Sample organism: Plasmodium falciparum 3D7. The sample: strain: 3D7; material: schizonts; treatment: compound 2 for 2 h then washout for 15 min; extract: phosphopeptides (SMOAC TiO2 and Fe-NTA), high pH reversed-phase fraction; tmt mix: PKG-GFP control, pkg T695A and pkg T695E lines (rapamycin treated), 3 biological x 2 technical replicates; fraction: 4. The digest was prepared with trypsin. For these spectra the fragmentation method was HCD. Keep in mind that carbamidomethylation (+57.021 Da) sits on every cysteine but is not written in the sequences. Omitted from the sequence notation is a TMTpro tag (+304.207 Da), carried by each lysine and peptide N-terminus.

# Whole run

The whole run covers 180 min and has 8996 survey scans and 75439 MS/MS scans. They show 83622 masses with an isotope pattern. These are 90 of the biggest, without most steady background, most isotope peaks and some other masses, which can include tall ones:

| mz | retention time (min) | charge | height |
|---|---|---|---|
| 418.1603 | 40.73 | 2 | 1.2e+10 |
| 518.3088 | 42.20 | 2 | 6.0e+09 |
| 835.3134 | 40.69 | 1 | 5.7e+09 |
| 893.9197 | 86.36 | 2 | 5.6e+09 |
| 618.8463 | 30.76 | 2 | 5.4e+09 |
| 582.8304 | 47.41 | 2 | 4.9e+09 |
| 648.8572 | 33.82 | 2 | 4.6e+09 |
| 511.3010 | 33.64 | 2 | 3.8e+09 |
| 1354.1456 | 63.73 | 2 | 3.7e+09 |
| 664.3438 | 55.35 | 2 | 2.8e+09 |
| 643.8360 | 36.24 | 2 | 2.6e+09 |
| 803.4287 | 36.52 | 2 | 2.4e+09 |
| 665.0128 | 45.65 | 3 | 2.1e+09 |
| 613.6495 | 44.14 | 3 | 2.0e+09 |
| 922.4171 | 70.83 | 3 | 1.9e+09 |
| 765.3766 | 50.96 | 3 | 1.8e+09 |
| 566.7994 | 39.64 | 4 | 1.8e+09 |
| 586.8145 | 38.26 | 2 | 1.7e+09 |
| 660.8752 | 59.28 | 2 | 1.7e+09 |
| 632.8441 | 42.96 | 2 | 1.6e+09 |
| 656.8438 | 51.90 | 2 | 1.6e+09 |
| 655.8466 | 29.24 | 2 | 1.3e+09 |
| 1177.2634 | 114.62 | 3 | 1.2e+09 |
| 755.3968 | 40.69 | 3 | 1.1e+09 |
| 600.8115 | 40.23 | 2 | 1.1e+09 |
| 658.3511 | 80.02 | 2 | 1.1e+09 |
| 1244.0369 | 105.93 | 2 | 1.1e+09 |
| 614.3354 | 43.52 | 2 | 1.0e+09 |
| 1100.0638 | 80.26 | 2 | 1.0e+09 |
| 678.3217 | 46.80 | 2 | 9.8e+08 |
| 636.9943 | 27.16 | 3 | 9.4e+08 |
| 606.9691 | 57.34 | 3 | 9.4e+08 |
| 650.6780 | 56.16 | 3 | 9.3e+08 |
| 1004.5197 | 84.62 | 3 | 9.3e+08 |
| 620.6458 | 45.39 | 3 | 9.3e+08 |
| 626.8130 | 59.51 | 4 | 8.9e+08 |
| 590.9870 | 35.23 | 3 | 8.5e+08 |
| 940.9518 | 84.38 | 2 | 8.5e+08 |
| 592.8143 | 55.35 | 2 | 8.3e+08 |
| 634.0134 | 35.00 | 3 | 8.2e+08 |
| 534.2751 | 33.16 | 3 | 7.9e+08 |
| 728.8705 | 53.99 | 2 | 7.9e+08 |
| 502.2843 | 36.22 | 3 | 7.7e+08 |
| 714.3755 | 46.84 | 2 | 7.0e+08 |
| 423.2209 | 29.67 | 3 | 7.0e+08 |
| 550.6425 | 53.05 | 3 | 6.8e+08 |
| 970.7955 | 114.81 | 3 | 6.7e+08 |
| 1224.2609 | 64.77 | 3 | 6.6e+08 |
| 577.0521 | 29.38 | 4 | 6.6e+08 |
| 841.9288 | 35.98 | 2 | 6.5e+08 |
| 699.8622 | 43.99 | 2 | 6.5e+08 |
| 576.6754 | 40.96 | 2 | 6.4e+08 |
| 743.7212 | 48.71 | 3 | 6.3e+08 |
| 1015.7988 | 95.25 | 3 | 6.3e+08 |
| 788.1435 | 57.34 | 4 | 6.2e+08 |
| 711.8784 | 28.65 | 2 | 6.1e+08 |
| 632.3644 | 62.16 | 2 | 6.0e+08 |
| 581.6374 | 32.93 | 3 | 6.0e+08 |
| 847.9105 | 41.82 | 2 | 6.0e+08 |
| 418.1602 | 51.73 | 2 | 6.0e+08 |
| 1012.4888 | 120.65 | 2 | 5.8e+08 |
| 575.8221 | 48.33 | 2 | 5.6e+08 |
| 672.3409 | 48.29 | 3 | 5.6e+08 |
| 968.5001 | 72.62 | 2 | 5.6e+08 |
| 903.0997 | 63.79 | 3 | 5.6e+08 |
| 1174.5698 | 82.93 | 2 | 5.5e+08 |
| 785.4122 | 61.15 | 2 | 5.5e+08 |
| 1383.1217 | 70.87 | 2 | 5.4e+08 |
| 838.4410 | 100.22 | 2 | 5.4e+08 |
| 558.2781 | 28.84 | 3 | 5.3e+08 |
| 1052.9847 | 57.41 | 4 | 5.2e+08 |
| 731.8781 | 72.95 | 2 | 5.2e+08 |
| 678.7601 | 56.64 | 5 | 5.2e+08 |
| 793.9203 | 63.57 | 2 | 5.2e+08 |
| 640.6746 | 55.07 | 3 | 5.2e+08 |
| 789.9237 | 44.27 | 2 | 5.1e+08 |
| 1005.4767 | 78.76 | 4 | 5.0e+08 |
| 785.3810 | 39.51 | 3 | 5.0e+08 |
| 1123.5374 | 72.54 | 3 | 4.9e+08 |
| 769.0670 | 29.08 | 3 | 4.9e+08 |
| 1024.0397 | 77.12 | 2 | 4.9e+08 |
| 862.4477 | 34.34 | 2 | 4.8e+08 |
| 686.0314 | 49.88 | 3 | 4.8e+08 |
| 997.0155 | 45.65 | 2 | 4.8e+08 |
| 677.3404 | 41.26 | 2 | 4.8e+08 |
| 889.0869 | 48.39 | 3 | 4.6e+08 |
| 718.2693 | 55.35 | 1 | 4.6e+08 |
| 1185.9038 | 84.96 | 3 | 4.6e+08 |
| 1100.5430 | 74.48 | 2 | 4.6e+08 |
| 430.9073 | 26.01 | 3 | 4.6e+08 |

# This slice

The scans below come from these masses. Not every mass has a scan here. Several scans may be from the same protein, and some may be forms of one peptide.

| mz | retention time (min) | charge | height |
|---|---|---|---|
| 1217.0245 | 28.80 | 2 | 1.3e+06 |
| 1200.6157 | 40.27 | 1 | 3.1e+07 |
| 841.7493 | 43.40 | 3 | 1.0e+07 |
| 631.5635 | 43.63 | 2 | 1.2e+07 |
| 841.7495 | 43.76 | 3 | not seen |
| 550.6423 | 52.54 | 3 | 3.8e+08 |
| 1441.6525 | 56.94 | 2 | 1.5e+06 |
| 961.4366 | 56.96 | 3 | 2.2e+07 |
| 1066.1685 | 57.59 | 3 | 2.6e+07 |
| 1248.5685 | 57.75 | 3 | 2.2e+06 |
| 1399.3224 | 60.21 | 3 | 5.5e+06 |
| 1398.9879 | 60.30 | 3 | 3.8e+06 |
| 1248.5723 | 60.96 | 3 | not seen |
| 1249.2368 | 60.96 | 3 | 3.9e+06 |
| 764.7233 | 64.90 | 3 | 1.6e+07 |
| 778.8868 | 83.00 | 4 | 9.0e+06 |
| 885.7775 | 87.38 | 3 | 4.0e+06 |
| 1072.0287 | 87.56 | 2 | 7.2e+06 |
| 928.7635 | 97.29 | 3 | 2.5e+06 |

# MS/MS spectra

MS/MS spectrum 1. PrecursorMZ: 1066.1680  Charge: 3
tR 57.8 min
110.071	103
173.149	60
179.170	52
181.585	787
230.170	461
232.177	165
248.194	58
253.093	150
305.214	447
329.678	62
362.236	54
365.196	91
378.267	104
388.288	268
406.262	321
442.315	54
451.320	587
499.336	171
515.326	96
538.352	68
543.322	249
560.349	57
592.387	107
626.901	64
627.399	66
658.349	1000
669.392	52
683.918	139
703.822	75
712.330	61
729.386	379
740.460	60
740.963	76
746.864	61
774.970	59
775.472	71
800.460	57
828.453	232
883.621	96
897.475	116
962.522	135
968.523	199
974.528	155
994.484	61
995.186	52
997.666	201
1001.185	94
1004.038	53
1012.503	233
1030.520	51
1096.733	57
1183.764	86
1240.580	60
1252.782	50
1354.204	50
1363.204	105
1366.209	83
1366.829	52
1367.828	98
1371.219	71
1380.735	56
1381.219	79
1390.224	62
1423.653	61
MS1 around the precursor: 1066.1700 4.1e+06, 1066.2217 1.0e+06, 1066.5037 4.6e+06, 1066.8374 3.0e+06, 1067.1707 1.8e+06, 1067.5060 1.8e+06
Likeliest peptide: no peptide assigned

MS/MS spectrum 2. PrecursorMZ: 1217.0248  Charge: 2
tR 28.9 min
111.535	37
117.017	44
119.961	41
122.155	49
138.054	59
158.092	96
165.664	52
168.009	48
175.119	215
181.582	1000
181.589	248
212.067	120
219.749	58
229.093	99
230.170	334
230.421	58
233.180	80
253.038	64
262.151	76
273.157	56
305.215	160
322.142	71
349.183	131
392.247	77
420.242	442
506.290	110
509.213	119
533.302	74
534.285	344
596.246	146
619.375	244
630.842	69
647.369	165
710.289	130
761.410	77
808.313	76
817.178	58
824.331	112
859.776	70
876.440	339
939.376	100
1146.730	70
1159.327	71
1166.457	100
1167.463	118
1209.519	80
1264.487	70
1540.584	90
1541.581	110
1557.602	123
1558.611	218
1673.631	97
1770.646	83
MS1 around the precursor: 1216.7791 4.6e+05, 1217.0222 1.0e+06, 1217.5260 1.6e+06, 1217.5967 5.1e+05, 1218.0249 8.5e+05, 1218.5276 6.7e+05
Likeliest peptide: DNINDYNNNNNNNSCSSR
Reliability: 0.99
Protein: Intron-binding protein aquarius, putative (PF3D7_1352700, Q8IDH3)
Interpreted peaks: y1 175.119; y2 262.151; y3 349.183; y4 509.213; y5 596.246; y6 710.289; y7 824.331; y10 1166.457; y13 1557.602; b1 420.242; b2 534.285; b3 647.369; b4 761.410; b5 876.440; y1-NH3 158.092; y13-NH3 1540.584; a1 392.247; a2 506.290; a3 619.375; int(NN) 229.093; whole tag 305.215; y10 M+1 1167.463; y13-NH3 M+1 1541.581; y13 M+1 1558.611

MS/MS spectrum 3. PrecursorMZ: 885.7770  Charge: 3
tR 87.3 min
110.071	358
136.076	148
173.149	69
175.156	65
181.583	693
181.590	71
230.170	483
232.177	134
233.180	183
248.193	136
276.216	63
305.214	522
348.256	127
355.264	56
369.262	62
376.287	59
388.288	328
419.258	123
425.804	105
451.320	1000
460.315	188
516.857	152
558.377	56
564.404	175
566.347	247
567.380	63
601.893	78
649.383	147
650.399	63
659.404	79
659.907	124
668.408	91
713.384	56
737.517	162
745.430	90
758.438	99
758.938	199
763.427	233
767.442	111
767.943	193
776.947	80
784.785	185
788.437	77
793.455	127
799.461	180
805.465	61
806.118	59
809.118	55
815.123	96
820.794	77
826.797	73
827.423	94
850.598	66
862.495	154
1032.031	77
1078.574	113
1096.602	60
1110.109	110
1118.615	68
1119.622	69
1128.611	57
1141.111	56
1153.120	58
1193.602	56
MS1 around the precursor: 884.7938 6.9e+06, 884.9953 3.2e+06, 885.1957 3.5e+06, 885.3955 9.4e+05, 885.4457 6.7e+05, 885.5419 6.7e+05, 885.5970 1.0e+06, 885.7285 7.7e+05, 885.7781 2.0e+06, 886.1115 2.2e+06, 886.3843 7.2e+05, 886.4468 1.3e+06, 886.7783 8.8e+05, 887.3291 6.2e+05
Likeliest peptide: KLS(ph)LTSDT(ph)DVNM(ox)DK
Reliability: 0.85
Runners-up: KLS(ph)LTS(ph)DTDVNM(ox)DK (0.15)
The doubt is over which residue is modified.
Protein: Intron-binding protein aquarius, putative (PF3D7_1352700, Q8IDH3)
Interpreted peaks for the leading candidate: y1 451.320; y2 566.347; y3 713.384; y4 827.423; b1 737.517; b1^2+ 369.262; b2 850.598; b2^2+ 425.804; y3-CH4SO 649.383; y4-CH4SO 763.427; y5-CH4SO 862.495; b3-H3PO4^2+ 460.315; b4-H3PO4^2+ 516.857; b5-H3PO4^2+ 567.380; b7-H3PO4^2+ 668.408; whole tag 305.214

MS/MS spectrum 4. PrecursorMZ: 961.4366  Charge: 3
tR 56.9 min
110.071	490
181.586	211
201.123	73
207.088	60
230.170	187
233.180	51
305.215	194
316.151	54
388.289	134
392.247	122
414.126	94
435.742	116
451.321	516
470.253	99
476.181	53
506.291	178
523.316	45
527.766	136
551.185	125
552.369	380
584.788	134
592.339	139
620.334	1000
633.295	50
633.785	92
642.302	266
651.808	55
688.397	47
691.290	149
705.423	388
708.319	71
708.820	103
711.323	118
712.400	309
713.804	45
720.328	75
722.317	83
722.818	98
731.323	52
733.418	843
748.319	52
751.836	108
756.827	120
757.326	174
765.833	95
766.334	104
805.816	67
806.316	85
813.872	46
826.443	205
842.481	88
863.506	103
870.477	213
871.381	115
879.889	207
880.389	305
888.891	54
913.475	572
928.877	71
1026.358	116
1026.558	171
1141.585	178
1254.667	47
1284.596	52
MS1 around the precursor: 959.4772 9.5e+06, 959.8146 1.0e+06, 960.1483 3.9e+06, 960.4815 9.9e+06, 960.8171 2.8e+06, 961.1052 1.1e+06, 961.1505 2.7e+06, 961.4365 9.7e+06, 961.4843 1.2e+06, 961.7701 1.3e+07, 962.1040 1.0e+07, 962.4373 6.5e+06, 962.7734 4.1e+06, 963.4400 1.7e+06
Likeliest peptide: SNNIHS(ph)DNDCSIDISNCTK
Reliability: 0.99
Protein: DNA-3-methyladenine glycosylase II (PF3D7_1467100, Q8IKG6)
Interpreted peaks: y1 451.321; y2 552.369; y3 712.400; y4 826.443; y5 913.475; y6 1026.558; y7 1141.585; y8 1254.667; b1 392.247; b2 506.291; b3 620.334; b4 733.418; b5 870.477; b5^2+ 435.742; b9^2+ 691.290; b13^2+ 928.877; b6-H3PO4^2+ 470.253; b7-H3PO4^2+ 527.766; b8-H3PO4^2+ 584.788; b9-H3PO4^2+ 642.302; b10-H3PO4^2+ 722.317; b11-H3PO4^2+ 765.833; b11-H2O^2+ 805.816; b13-H3PO4^2+ 879.889; a3 592.339; a4 705.423; a5 842.481; int(SI) 201.123; int(SID) 316.151; int(DCSI) 476.181; imm(H) 110.071; whole tag 305.215; b10-H3PO4^2+ M+1 722.818; b11-H3PO4^2+ M+1 766.334; b11-H2O^2+ M+1 806.316; b13-H3PO4^2+ M+1 880.389

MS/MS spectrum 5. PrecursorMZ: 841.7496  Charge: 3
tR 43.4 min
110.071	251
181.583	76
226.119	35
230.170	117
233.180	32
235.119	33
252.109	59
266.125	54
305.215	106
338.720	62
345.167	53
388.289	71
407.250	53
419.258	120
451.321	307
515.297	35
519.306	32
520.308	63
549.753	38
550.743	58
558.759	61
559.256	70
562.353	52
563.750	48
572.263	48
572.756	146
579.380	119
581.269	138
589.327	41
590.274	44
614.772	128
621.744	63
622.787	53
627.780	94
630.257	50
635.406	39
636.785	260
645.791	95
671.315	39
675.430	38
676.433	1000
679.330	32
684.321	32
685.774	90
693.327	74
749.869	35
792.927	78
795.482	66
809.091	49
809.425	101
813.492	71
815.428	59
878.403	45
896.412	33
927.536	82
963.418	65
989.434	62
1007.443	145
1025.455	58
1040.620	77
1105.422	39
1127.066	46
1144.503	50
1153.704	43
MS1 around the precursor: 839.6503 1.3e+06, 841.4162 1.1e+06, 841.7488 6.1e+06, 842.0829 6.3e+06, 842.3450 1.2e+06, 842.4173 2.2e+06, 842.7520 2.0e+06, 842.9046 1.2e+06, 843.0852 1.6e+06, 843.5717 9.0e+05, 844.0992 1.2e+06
Likeliest peptide: NTS(ph)CEEHQIINHPQK
Reliability: 0.95
Protein: Tetratricopeptide repeat protein, putative (PF3D7_1303700, Q8IES8)
Interpreted peaks: y1 451.321; y2 579.380; y3 676.433; y3^2+ 338.720; y4 813.492; y4^2+ 407.250; y5 927.536; y6 1040.620; y7 1153.704; b1 419.258; b2 520.308; b6 1105.422; b7^2+ 621.744; b8^2+ 685.774; y2-NH3 562.353; y4-H2O 795.482; b3-H3PO4 589.327; b5-H3PO4 878.403; b6-H3PO4 1007.443; b7-H3PO4 1144.503; b7-H3PO4^2+ 572.756; b8-H3PO4^2+ 636.785; b9-H3PO4^2+ 693.327; b10-H3PO4^2+ 749.869; prec-H3PO4^3+ 809.091; int(PQ) 226.119; int(HP) 235.119; int(NH) 252.109; int(HQ) 266.125; imm(H) 110.071; whole tag 305.215; prec-H3PO4^3+ M+1 809.425

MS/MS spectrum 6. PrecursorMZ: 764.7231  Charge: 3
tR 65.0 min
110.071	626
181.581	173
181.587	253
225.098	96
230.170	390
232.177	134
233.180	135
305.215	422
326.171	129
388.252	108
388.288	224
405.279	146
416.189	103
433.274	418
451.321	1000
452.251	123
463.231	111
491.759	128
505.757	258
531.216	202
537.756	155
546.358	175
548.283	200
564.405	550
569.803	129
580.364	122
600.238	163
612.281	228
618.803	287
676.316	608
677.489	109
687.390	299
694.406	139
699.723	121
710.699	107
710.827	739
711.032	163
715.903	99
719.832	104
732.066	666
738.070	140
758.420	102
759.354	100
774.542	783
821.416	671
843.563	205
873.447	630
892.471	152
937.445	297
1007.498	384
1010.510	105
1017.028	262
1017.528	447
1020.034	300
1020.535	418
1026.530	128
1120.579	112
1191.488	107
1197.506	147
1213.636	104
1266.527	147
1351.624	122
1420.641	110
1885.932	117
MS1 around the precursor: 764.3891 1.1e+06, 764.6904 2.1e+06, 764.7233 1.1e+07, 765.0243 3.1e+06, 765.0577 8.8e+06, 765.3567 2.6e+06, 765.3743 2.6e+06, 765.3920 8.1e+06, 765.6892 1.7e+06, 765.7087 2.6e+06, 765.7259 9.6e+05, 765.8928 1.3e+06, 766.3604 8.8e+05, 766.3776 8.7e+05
Likeliest peptide: QICDSRGDDS(ph)PILK
Reliability: 0.99
Protein: DNA helicase MCM9, putative (PF3D7_0416300, Q8I1S4)
Interpreted peaks: y1 451.321; y2 564.405; y3 677.489; y4 774.542; b1 433.274; b2 546.358; b4 821.416; b8^2+ 618.803; b9 1351.624; b9^2+ 676.316; y5-H3PO4 843.563; y10-H3PO4^2+ 687.390; b10-H3PO4 1420.641; b10-H3PO4^2+ 710.827; b11-H3PO4^2+ 759.354; a1 405.279; prec-H3PO4^3+ 732.066; int(DSRG) 416.189; whole tag 305.215

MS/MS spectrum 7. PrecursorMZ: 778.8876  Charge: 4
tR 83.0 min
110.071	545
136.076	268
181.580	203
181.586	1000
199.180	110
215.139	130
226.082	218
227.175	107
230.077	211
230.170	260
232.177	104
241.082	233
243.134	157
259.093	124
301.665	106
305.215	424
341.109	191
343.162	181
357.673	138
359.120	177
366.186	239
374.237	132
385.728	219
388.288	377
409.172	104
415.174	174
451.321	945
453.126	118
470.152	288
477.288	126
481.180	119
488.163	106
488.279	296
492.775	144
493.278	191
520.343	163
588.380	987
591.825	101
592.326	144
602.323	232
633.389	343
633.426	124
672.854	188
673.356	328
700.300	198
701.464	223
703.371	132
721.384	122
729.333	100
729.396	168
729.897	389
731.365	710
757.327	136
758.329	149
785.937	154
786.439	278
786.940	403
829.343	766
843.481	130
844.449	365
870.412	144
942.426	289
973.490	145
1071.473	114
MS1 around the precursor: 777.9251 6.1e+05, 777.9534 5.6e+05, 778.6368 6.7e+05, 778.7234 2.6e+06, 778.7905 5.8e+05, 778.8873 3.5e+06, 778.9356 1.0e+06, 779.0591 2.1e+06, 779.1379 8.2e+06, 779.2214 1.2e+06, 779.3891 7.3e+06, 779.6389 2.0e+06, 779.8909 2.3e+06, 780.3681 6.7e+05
Likeliest peptide: S(ph)NNEIEENDIILYNDNHIHK
Reliability: 0.99
Protein: Intron-binding protein aquarius, putative (PF3D7_1352700, Q8IDH3)
Interpreted peaks: y1 451.321; y2 588.380; y3 701.464; y8^2+ 672.854; y9^2+ 729.396; y10^2+ 785.937; b3 700.300; b4 829.343; b5 942.426; b6 1071.473; b2-H3PO4 488.279; b3-H3PO4 602.323; b4-H3PO4 731.365; b5-H3PO4 844.449; b6-H3PO4 973.490; int(II-CO) 199.180; int(EI-CO) 215.139; int(II) 227.175; int(ND) 230.077; int(EE-H2O) 241.082; int(EI) 243.134; int(EE) 259.093; int(END-H2O) 341.109; int(NDI) 343.162; int(END) 359.120; int(NDNH) 481.180; int(EEND) 488.163; imm(H) 110.071; imm(Y) 136.076; whole tag 305.215; y10^2+ M+1 786.439; y10^2+ M+2 786.940

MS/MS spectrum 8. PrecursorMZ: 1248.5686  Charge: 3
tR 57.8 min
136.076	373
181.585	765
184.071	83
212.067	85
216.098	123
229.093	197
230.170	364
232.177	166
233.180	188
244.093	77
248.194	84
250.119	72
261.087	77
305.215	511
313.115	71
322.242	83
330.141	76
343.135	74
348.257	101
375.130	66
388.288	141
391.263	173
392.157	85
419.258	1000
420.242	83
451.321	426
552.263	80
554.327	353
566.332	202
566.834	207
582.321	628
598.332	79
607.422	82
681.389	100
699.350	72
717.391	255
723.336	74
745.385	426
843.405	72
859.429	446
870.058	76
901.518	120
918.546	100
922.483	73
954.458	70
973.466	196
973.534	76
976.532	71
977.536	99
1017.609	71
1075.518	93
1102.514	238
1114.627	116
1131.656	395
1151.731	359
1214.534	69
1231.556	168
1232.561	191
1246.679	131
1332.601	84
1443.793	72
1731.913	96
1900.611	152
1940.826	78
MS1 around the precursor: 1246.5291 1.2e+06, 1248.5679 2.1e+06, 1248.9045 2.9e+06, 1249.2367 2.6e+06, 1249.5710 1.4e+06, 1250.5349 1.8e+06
Likeliest peptide: NYYNNEETNNYQS(ph)SNTIDNVNNM(ox)RK
Reliability: 0.35
Runners-up: NYYNNEETNNYQSS(ph)NTIDNVNNM(ox)RK (0.30); NYYNNEETNNYQSSNT(ph)IDNVNNM(ox)RK (0.15); NYYNNEETNNY(ph)QSSNTIDNVNNM(ox)RK (0.10)
The doubt is over which residue is modified.
Protein: Intron-binding protein aquarius, putative (PF3D7_1352700, Q8IDH3)
Interpreted peaks for the leading candidate: y1 451.321; y2 607.422; y7^2+ 598.332; b1 419.258; b2 582.321; b3 745.385; b4 859.429; b5 973.466; b6 1102.514; b7 1231.556; b8 1332.601; y5-CH4SO 918.546; y6-CH4SO 1017.609; y7-CH4SO 1131.656; y7-CH4SO^2+ 566.332; y8-CH4SO 1246.679; b7-NH3 1214.534; a1 391.263; a2 554.327; a3 717.391; int(TN) 216.098; int(NN) 229.093; int(NE) 244.093; int(TNN) 330.141; int(YNN) 392.157; imm(Y) 136.076; whole tag 305.215; y7-CH4SO^2+ M+1 566.834; b7 M+1 1232.561

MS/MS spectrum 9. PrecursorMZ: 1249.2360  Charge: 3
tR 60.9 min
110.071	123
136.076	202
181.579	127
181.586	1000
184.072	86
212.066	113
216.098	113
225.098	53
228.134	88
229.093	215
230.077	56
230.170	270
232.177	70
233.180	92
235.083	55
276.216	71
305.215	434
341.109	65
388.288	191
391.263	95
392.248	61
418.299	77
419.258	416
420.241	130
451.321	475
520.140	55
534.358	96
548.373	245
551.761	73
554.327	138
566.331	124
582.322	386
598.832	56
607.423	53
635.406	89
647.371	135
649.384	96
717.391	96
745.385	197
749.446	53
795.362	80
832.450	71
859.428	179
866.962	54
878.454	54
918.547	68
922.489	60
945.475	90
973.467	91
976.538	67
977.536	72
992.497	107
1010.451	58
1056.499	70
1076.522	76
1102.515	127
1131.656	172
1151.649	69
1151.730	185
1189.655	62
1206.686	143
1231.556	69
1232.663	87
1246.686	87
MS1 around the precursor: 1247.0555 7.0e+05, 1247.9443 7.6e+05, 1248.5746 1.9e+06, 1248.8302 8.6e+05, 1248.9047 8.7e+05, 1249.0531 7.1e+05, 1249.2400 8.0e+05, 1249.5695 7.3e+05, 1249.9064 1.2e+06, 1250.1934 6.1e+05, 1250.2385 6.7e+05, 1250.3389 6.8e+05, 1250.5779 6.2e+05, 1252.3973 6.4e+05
Likeliest peptide: NYYNNEETNNYQS(ph)SNTIDNVNNM(ox)RK isolated at M+2
Reliability: 0.25
Runners-up: NYYNNEETNNYQSS(ph)NTIDNVNNM(ox)RK isolated at M+2 (0.25); NYYNNEET(ph)NNYQSSNTIDNVNNM(ox)RK isolated at M+2 (0.20); NYYNNEETNNYQSSNT(ph)IDNVNNM(ox)RK isolated at M+2 (0.05)
The doubt is over which residue is modified.
Protein: Intron-binding protein aquarius, putative (PF3D7_1352700, Q8IDH3), if the peptide is right
Interpreted peaks for the leading candidate: y1 451.321; y2 607.423; b1 419.258; b2 582.322; b3 745.385; b4 859.428; b5 973.467; b6 1102.515; b7 1231.556; y5-CH4SO 918.547; y7-CH4SO 1131.656; y8-CH4SO 1246.686; a1 391.263; a2 554.327; a3 717.391; a5 945.475; imm(Y) 136.076; whole tag 305.215

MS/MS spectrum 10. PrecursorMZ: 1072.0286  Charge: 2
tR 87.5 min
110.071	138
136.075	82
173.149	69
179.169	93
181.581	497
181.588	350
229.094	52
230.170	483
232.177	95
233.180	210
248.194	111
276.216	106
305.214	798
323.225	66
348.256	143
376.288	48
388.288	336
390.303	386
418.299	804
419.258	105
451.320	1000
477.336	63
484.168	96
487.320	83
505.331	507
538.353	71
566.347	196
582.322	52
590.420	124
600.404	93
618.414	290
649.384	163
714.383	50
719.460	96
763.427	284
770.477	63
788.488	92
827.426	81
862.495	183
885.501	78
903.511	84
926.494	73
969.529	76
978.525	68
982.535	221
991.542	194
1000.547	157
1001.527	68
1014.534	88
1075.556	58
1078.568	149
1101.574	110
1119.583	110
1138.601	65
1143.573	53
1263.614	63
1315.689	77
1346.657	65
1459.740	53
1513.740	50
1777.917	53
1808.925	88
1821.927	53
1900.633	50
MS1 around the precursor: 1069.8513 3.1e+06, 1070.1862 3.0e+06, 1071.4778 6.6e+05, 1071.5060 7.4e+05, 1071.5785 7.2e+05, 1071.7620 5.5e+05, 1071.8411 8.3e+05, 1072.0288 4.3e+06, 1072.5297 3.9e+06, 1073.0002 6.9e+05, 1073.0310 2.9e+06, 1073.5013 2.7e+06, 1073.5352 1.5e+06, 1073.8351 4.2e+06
Relative to scan 3, the neutral mass is about 512.27 Da lighter. Shared peaks include scan 3's y1, y2 and y4.
Likeliest peptide: LSLTS(ph)DTDVNM(ox)DK
Reliability: 0.85
Runners-up: LSLTSDT(ph)DVNM(ox)DK (0.10)
The doubt is over which residue is modified.
Protein: Intron-binding protein aquarius, putative (PF3D7_1352700, Q8IDH3)
Interpreted peaks for the leading candidate: y1 451.320; y2 566.347; y4 827.426; y5 926.494; b1 418.299; b2 505.331; b3 618.414; b4 719.460; y3-CH4SO 649.384; y4-CH4SO 763.427; y5-CH4SO 862.495; y7-CH4SO 1078.568; b2-H2O 487.320; b3-H2O 600.404; b5-H3PO4 788.488; b6-H3PO4 903.511; b8-H3PO4 1119.583; a1 390.303; a2 477.336; a3 590.420; whole tag 305.214

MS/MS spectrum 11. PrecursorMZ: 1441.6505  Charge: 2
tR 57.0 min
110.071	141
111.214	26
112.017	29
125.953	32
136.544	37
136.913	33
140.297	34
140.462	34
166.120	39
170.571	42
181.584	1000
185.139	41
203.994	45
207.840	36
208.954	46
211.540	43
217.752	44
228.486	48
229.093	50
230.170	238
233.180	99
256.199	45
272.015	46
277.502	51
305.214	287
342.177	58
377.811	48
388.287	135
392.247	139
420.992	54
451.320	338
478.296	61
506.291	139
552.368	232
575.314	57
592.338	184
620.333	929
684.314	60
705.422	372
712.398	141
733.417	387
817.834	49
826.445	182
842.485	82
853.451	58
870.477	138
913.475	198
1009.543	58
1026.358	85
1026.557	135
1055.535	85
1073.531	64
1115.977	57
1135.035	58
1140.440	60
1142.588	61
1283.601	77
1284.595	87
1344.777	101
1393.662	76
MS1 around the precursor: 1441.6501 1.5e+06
The same neutral mass as scan 4, in a different charge state and at about the same time. Shared peaks include scan 4's b4, b5, y1, y2, y3, y4, y5 and y6.
Likeliest peptide: SNNIHS(ph)DNDCSIDISNCTK
Reliability: 0.65
Runners-up: SNNIHSDNDCS(ph)IDISNCTK (0.30)
The doubt is over which residue is modified.
Protein: DNA-3-methyladenine glycosylase II (PF3D7_1467100, Q8IKG6)
Interpreted peaks for the leading candidate: y1 451.320; y2 552.368; y3 712.398; y4 826.445; y5 913.475; y6 1026.557; b1 392.247; b2 506.291; b3 620.333; b4 733.417; b5 870.477; b5-NH3 853.451; b9-H3PO4 1283.601; a2 478.296; a3 592.338; a4 705.422; a5 842.485; int(NN) 229.093; int(NNI) 342.177; imm(H) 110.071; whole tag 305.214; b9-H3PO4 M+1 1284.595

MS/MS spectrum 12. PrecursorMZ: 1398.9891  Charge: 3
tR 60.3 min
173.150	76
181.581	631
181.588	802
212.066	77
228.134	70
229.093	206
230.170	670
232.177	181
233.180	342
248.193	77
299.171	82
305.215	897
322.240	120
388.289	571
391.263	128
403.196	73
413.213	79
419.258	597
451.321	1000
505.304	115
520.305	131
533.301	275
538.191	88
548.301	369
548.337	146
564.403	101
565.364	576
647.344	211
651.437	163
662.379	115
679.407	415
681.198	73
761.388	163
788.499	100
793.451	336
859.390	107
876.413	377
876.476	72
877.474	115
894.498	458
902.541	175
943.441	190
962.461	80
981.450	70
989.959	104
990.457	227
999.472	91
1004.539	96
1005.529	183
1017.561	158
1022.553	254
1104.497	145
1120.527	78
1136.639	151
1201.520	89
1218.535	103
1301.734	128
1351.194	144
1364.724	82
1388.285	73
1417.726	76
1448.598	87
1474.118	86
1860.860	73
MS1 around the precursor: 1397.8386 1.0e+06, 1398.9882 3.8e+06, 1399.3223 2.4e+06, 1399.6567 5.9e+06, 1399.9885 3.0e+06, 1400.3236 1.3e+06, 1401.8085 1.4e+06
Likeliest peptide: NNNNDNNNDDKDGNS(ph)EANLANNLQTNNNK
Reliability: 0.99
Protein: Intron-binding protein aquarius, putative (PF3D7_1352700, Q8IDH3)
Interpreted peaks: y1 451.321; y2 565.364; y3 679.407; y4 793.451; y5 894.498; y6 1022.553; b1 419.258; b2 533.301; b3 647.344; b4 761.388; b5 876.413; b6 990.457; b7 1104.497; b8 1218.535; b10 1448.598; y2-NH3 548.337; y3-NH3 662.379; y5-NH3 877.474; y6-H2O 1004.539; y6-NH3 1005.529; y10-NH3 1417.726; b5-NH3 859.390; b8-NH3 1201.520; b12-NH3^2+ 989.959; a1 391.263; a2 505.304; a6 962.461; int(NL) 228.134; int(NN) 229.093; int(ANL) 299.171; int(NLAN) 413.213; whole tag 305.215

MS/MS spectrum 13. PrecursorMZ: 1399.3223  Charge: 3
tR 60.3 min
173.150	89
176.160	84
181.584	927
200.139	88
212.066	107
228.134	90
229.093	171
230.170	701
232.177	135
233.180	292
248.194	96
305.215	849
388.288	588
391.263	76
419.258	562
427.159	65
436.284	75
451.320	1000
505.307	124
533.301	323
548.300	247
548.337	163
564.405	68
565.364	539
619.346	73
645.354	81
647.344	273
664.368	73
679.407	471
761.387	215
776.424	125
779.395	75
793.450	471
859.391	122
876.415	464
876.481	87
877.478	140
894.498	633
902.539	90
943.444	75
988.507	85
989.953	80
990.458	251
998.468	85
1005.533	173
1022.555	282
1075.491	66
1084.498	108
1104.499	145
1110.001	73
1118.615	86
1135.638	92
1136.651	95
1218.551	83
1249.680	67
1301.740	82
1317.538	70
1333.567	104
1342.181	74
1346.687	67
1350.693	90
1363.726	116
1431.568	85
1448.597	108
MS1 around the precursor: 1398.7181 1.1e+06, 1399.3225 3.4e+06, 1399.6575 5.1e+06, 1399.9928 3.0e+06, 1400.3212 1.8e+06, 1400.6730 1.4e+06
Likeliest peptide: NNNNDNNNDDKDGNS(ph)EANLANNLQTNNNK isolated at M+1
Reliability: 0.85
Runners-up: NNNNDNNNDDKDGN(deam)S(ph)EANLANNLQTNNNK (0.10)
The extra dalton could be deamidation or an isotope peak.
Protein: Intron-binding protein aquarius, putative (PF3D7_1352700, Q8IDH3)
Interpreted peaks for the leading candidate: y1 451.320; y2 565.364; y3 679.407; y4 793.450; y5 894.498; y6 1022.555; y7 1135.638; y8 1249.680; y9 1363.726; b1 419.258; b2 533.301; b3 647.344; b4 761.387; b5 876.415; b6 990.458; b7 1104.499; b8 1218.551; b9 1333.567; b10 1448.597; b12^2+ 998.468; y2-NH3 548.337; y4-NH3 776.424; y5-H2O 876.481; y5-NH3 877.478; y6-NH3 1005.533; y7-NH3 1118.615; b5-NH3 859.391; b10-NH3 1431.568; b12-NH3^2+ 989.953; b14-NH3^2+ 1075.491; a1 391.263; a2 505.307; a3 619.346; int(NL-CO) 200.139; int(NL) 228.134; int(NN) 229.093; whole tag 305.215; y7 M+1 1136.651

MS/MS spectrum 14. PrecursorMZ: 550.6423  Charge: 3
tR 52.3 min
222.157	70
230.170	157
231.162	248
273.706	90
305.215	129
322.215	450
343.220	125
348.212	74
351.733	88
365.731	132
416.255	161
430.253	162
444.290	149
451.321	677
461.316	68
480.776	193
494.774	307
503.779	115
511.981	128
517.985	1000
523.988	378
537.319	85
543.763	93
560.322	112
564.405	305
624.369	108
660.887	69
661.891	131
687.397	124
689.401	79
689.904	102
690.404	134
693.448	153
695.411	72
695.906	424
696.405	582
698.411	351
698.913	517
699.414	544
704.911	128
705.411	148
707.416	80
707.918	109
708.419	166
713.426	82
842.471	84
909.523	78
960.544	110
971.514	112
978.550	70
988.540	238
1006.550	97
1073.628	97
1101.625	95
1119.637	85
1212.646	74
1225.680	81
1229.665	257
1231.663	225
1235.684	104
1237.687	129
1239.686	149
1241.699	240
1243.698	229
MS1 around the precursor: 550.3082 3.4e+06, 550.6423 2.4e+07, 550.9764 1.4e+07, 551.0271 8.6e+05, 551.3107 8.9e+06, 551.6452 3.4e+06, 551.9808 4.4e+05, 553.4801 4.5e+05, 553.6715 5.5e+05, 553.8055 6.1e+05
Likeliest peptide: not identified

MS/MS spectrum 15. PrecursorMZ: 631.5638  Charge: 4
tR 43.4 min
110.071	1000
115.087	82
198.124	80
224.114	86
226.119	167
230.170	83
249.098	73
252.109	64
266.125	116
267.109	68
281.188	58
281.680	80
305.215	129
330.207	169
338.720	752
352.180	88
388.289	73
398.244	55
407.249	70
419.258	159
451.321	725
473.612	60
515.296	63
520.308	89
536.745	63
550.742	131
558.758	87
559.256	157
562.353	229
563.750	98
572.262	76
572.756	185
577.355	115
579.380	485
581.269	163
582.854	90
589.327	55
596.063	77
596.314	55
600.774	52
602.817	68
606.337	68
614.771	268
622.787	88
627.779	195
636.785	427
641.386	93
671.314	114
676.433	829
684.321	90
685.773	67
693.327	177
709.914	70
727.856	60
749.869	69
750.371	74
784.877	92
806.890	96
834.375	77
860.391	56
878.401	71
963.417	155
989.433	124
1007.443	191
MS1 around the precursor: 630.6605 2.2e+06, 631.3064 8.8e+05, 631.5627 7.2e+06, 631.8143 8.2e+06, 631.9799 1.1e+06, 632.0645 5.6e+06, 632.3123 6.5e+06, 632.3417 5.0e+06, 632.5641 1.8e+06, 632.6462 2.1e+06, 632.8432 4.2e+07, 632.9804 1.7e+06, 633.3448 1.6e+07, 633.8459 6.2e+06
Same neutral mass as scan 5, at another charge and at about the same time. The peaks in common include scan 5's b1, b2, b8^2+, y1, y2, y3, y3^2+ and y4^2+.
Likeliest peptide: NTS(ph)CEEHQIINHPQK
Reliability: 0.95
Protein: Tetratricopeptide repeat protein, putative (PF3D7_1303700, Q8IES8)
Interpreted peaks: y1 451.321; y2 579.380; y3 676.433; y3^2+ 338.720; y4^2+ 407.249; y7^2+ 577.355; y8^2+ 641.386; y9^2+ 709.914; y9^3+ 473.612; b1 419.258; b2 520.308; b8^2+ 685.773; y2-NH3 562.353; y2-NH3^2+ 281.680; y3-NH3^2+ 330.207; b3-H3PO4 589.327; b5-H3PO4 878.401; b6-H3PO4 1007.443; b7-H3PO4^2+ 572.756; b8-H3PO4^2+ 636.785; b9-H3PO4^2+ 693.327; b10-H3PO4^2+ 749.869; b11-H3PO4^2+ 806.890; int(PQ-CO) 198.124; int(NH-CO) 224.114; int(PQ) 226.119; int(EH-H2O) 249.098; int(NH) 252.109; int(HQ) 266.125; int(EH) 267.109; imm(H) 110.071; whole tag 305.215; b10-H3PO4^2+ M+1 750.371

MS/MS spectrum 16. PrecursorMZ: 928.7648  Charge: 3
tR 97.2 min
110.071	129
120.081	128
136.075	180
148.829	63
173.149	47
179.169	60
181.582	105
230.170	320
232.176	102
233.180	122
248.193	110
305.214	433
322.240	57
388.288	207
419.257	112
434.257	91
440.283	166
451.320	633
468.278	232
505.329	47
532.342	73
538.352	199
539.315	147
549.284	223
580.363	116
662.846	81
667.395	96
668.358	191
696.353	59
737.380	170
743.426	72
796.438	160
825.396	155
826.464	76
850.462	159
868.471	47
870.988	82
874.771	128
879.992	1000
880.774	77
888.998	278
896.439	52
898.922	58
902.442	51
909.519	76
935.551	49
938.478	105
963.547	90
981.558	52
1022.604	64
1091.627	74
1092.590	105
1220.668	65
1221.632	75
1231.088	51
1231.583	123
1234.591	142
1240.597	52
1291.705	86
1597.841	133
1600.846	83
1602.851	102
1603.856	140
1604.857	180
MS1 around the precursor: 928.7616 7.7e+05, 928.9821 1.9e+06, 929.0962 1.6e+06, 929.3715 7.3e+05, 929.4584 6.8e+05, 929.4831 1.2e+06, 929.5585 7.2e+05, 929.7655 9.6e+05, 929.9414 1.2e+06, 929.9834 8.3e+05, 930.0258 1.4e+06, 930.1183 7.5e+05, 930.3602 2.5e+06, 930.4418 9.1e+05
Likeliest peptide: EDFELFRT(ph)NENDM(ox)YEK
Reliability: 0.99
Protein: DNA helicase MCM9, putative (PF3D7_0416300, Q8I1S4)
Interpreted peaks: y1 451.320; y2 580.363; y3 743.426; b1 434.257; b2 549.284; b3 696.353; b4 825.396; b5 938.478; y4-CH4SO 826.464; b8-H3PO4^2+ 662.846; b12-H3PO4^2+ 898.922; a3 668.358; imm(F) 120.081; imm(Y) 136.075; whole tag 305.214

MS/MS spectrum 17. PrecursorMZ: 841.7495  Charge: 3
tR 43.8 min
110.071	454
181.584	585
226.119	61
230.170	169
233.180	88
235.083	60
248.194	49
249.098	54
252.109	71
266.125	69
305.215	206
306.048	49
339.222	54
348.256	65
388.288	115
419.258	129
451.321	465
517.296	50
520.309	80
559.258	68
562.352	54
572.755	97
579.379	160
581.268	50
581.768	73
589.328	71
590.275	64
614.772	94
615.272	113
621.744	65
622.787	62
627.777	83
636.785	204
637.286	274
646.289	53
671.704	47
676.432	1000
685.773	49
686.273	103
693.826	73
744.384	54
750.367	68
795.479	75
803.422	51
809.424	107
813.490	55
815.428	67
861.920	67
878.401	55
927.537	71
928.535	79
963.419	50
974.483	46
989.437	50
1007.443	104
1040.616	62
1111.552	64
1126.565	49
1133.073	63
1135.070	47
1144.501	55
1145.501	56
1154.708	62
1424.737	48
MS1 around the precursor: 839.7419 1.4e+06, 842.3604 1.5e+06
Same precursor as scan 5 and at about the same time. Recurring here: that scan's b7^2+, b8^2+, y1, y2, y3, y4, y5 and y6.
Likeliest peptide: NTS(ph)CEEHQIINHPQK
Reliability: 0.95
Protein: Tetratricopeptide repeat protein, putative (PF3D7_1303700, Q8IES8)
Interpreted peaks: y1 451.321; y2 579.379; y3 676.432; y4 813.490; y5 927.537; y6 1040.616; b1 419.258; b2 520.309; b7^2+ 621.744; b8^2+ 685.773; y2-NH3 562.352; y4-H2O 795.479; b3-H3PO4 589.328; b5-H3PO4 878.401; b6-H3PO4 1007.443; b7-H3PO4 1144.501; b7-H3PO4^2+ 572.755; b8-H3PO4^2+ 636.785; int(PQ) 226.119; int(NH) 252.109; int(HQ) 266.125; imm(H) 110.071; whole tag 305.215; b8-H3PO4^2+ M+1 637.286; y5 M+1 928.535; b7-H3PO4 M+1 1145.501

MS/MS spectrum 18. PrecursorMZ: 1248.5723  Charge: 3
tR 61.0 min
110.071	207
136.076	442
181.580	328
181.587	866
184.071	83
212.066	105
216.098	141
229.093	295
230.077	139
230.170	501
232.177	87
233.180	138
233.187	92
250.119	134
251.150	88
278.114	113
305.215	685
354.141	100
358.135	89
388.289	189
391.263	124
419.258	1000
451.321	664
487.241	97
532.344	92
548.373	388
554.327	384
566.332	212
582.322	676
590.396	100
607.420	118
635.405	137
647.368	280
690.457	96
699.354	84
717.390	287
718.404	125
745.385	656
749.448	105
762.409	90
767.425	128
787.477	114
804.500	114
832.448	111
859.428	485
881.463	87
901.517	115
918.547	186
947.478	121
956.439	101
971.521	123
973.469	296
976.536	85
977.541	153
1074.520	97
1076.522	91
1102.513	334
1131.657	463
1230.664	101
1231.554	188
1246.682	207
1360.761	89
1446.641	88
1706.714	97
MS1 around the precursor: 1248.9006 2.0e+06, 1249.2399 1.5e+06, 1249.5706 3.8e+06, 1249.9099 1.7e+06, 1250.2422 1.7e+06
Likeliest peptide: NYYNNEETNNYQS(ph)SNTIDNVNNM(ox)RK
Reliability: 0.35
Runners-up: NYYNNEETNNYQSS(ph)NTIDNVNNM(ox)RK (0.25); NYYNNEETNNYQSSNT(ph)IDNVNNM(ox)RK (0.10); NYYNNEETNNY(ph)QSSNTIDNVNNM(ox)RK (0.10)
The doubt is over which residue is modified.
Protein: Intron-binding protein aquarius, putative (PF3D7_1352700, Q8IDH3)
Interpreted peaks for the leading candidate: y1 451.321; y2 607.420; b1 419.258; b2 582.322; b3 745.385; b4 859.428; b5 973.469; b6 1102.513; b7 1231.554; b9 1446.641; y2-NH3 590.396; y3-CH4SO 690.457; y4-CH4SO 804.500; y5-CH4SO 918.547; y7-CH4SO 1131.657; y8-CH4SO 1246.682; b5-NH3 956.439; b11-NH3 1706.714; a1 391.263; a2 554.327; a3 717.390; a6 1074.520; int(TN) 216.098; int(NN) 229.093; int(DN) 230.077; int(YN-CO) 250.119; int(YN) 278.114; int(NNE) 358.135; imm(Y) 136.076; whole tag 305.215

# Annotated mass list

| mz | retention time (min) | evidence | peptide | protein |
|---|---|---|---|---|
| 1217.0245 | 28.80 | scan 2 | DNINDYNNNNNNNSCSSR | Intron-binding protein aquarius, putative (Q8IDH3) |
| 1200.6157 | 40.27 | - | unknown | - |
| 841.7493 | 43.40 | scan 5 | NTS(ph)CEEHQIINHPQK | Tetratricopeptide repeat protein, putative (Q8IES8) |
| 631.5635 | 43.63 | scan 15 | NTS(ph)CEEHQIINHPQK | Tetratricopeptide repeat protein, putative (Q8IES8) |
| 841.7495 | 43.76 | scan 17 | NTS(ph)CEEHQIINHPQK | Tetratricopeptide repeat protein, putative (Q8IES8) |
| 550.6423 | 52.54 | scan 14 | unknown | - |
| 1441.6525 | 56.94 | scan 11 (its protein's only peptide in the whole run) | SNNIHS(ph)DNDCSIDISNCTK (site uncertain) | DNA-3-methyladenine glycosylase II (Q8IKG6) (rests on one peptide) |
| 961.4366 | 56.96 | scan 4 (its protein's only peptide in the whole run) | SNNIHS(ph)DNDCSIDISNCTK | DNA-3-methyladenine glycosylase II (Q8IKG6) (rests on one peptide) |
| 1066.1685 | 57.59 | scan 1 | unknown | - |
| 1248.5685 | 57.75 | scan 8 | NYYNNEETNNYQS(ph)SNTIDNVNNM(ox)RK (site uncertain) | Intron-binding protein aquarius, putative (Q8IDH3) |
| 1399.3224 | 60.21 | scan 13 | NNNNDNNNDDKDGNS(ph)EANLANNLQTNNNK isolated at M+1 | Intron-binding protein aquarius, putative (Q8IDH3) |
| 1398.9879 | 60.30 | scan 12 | NNNNDNNNDDKDGNS(ph)EANLANNLQTNNNK | Intron-binding protein aquarius, putative (Q8IDH3) |
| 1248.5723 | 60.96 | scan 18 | NYYNNEETNNYQS(ph)SNTIDNVNNM(ox)RK (site uncertain) | Intron-binding protein aquarius, putative (Q8IDH3) |
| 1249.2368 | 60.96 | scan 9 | NYYNNEETNNYQS(ph)SNTIDNVNNM(ox)RK isolated at M+2 (only a guess) | Intron-binding protein aquarius, putative (Q8IDH3), if the peptide is right |
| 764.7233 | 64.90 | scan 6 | QICDSRGDDS(ph)PILK | DNA helicase MCM9, putative (Q8I1S4) |
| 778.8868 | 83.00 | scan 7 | S(ph)NNEIEENDIILYNDNHIHK | Intron-binding protein aquarius, putative (Q8IDH3) |
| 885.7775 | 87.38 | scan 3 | KLS(ph)LTSDT(ph)DVNM(ox)DK (site uncertain) | Intron-binding protein aquarius, putative (Q8IDH3) |
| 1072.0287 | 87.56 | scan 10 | LSLTS(ph)DTDVNM(ox)DK (site uncertain) | Intron-binding protein aquarius, putative (Q8IDH3) |
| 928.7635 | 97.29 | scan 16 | EDFELFRT(ph)NENDM(ox)YEK | DNA helicase MCM9, putative (Q8I1S4) |

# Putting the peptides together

- Scans 2, 3, 7, 8, 10, 12, 13 and 18: 6 peptides of Intron-binding protein aquarius, putative (PF3D7_1352700, Q8IDH3). These scans cover residues 812-825, 845-862, 1058-1082, 1086-1105 and 1600-1628 of its 2533 residues. Scan 9 may belong here too.
- Scans 6 and 16: 2 peptides of DNA helicase MCM9, putative (PF3D7_0416300, Q8I1S4). These scans cover residues 276-291 and 782-795 of its 1465 residues.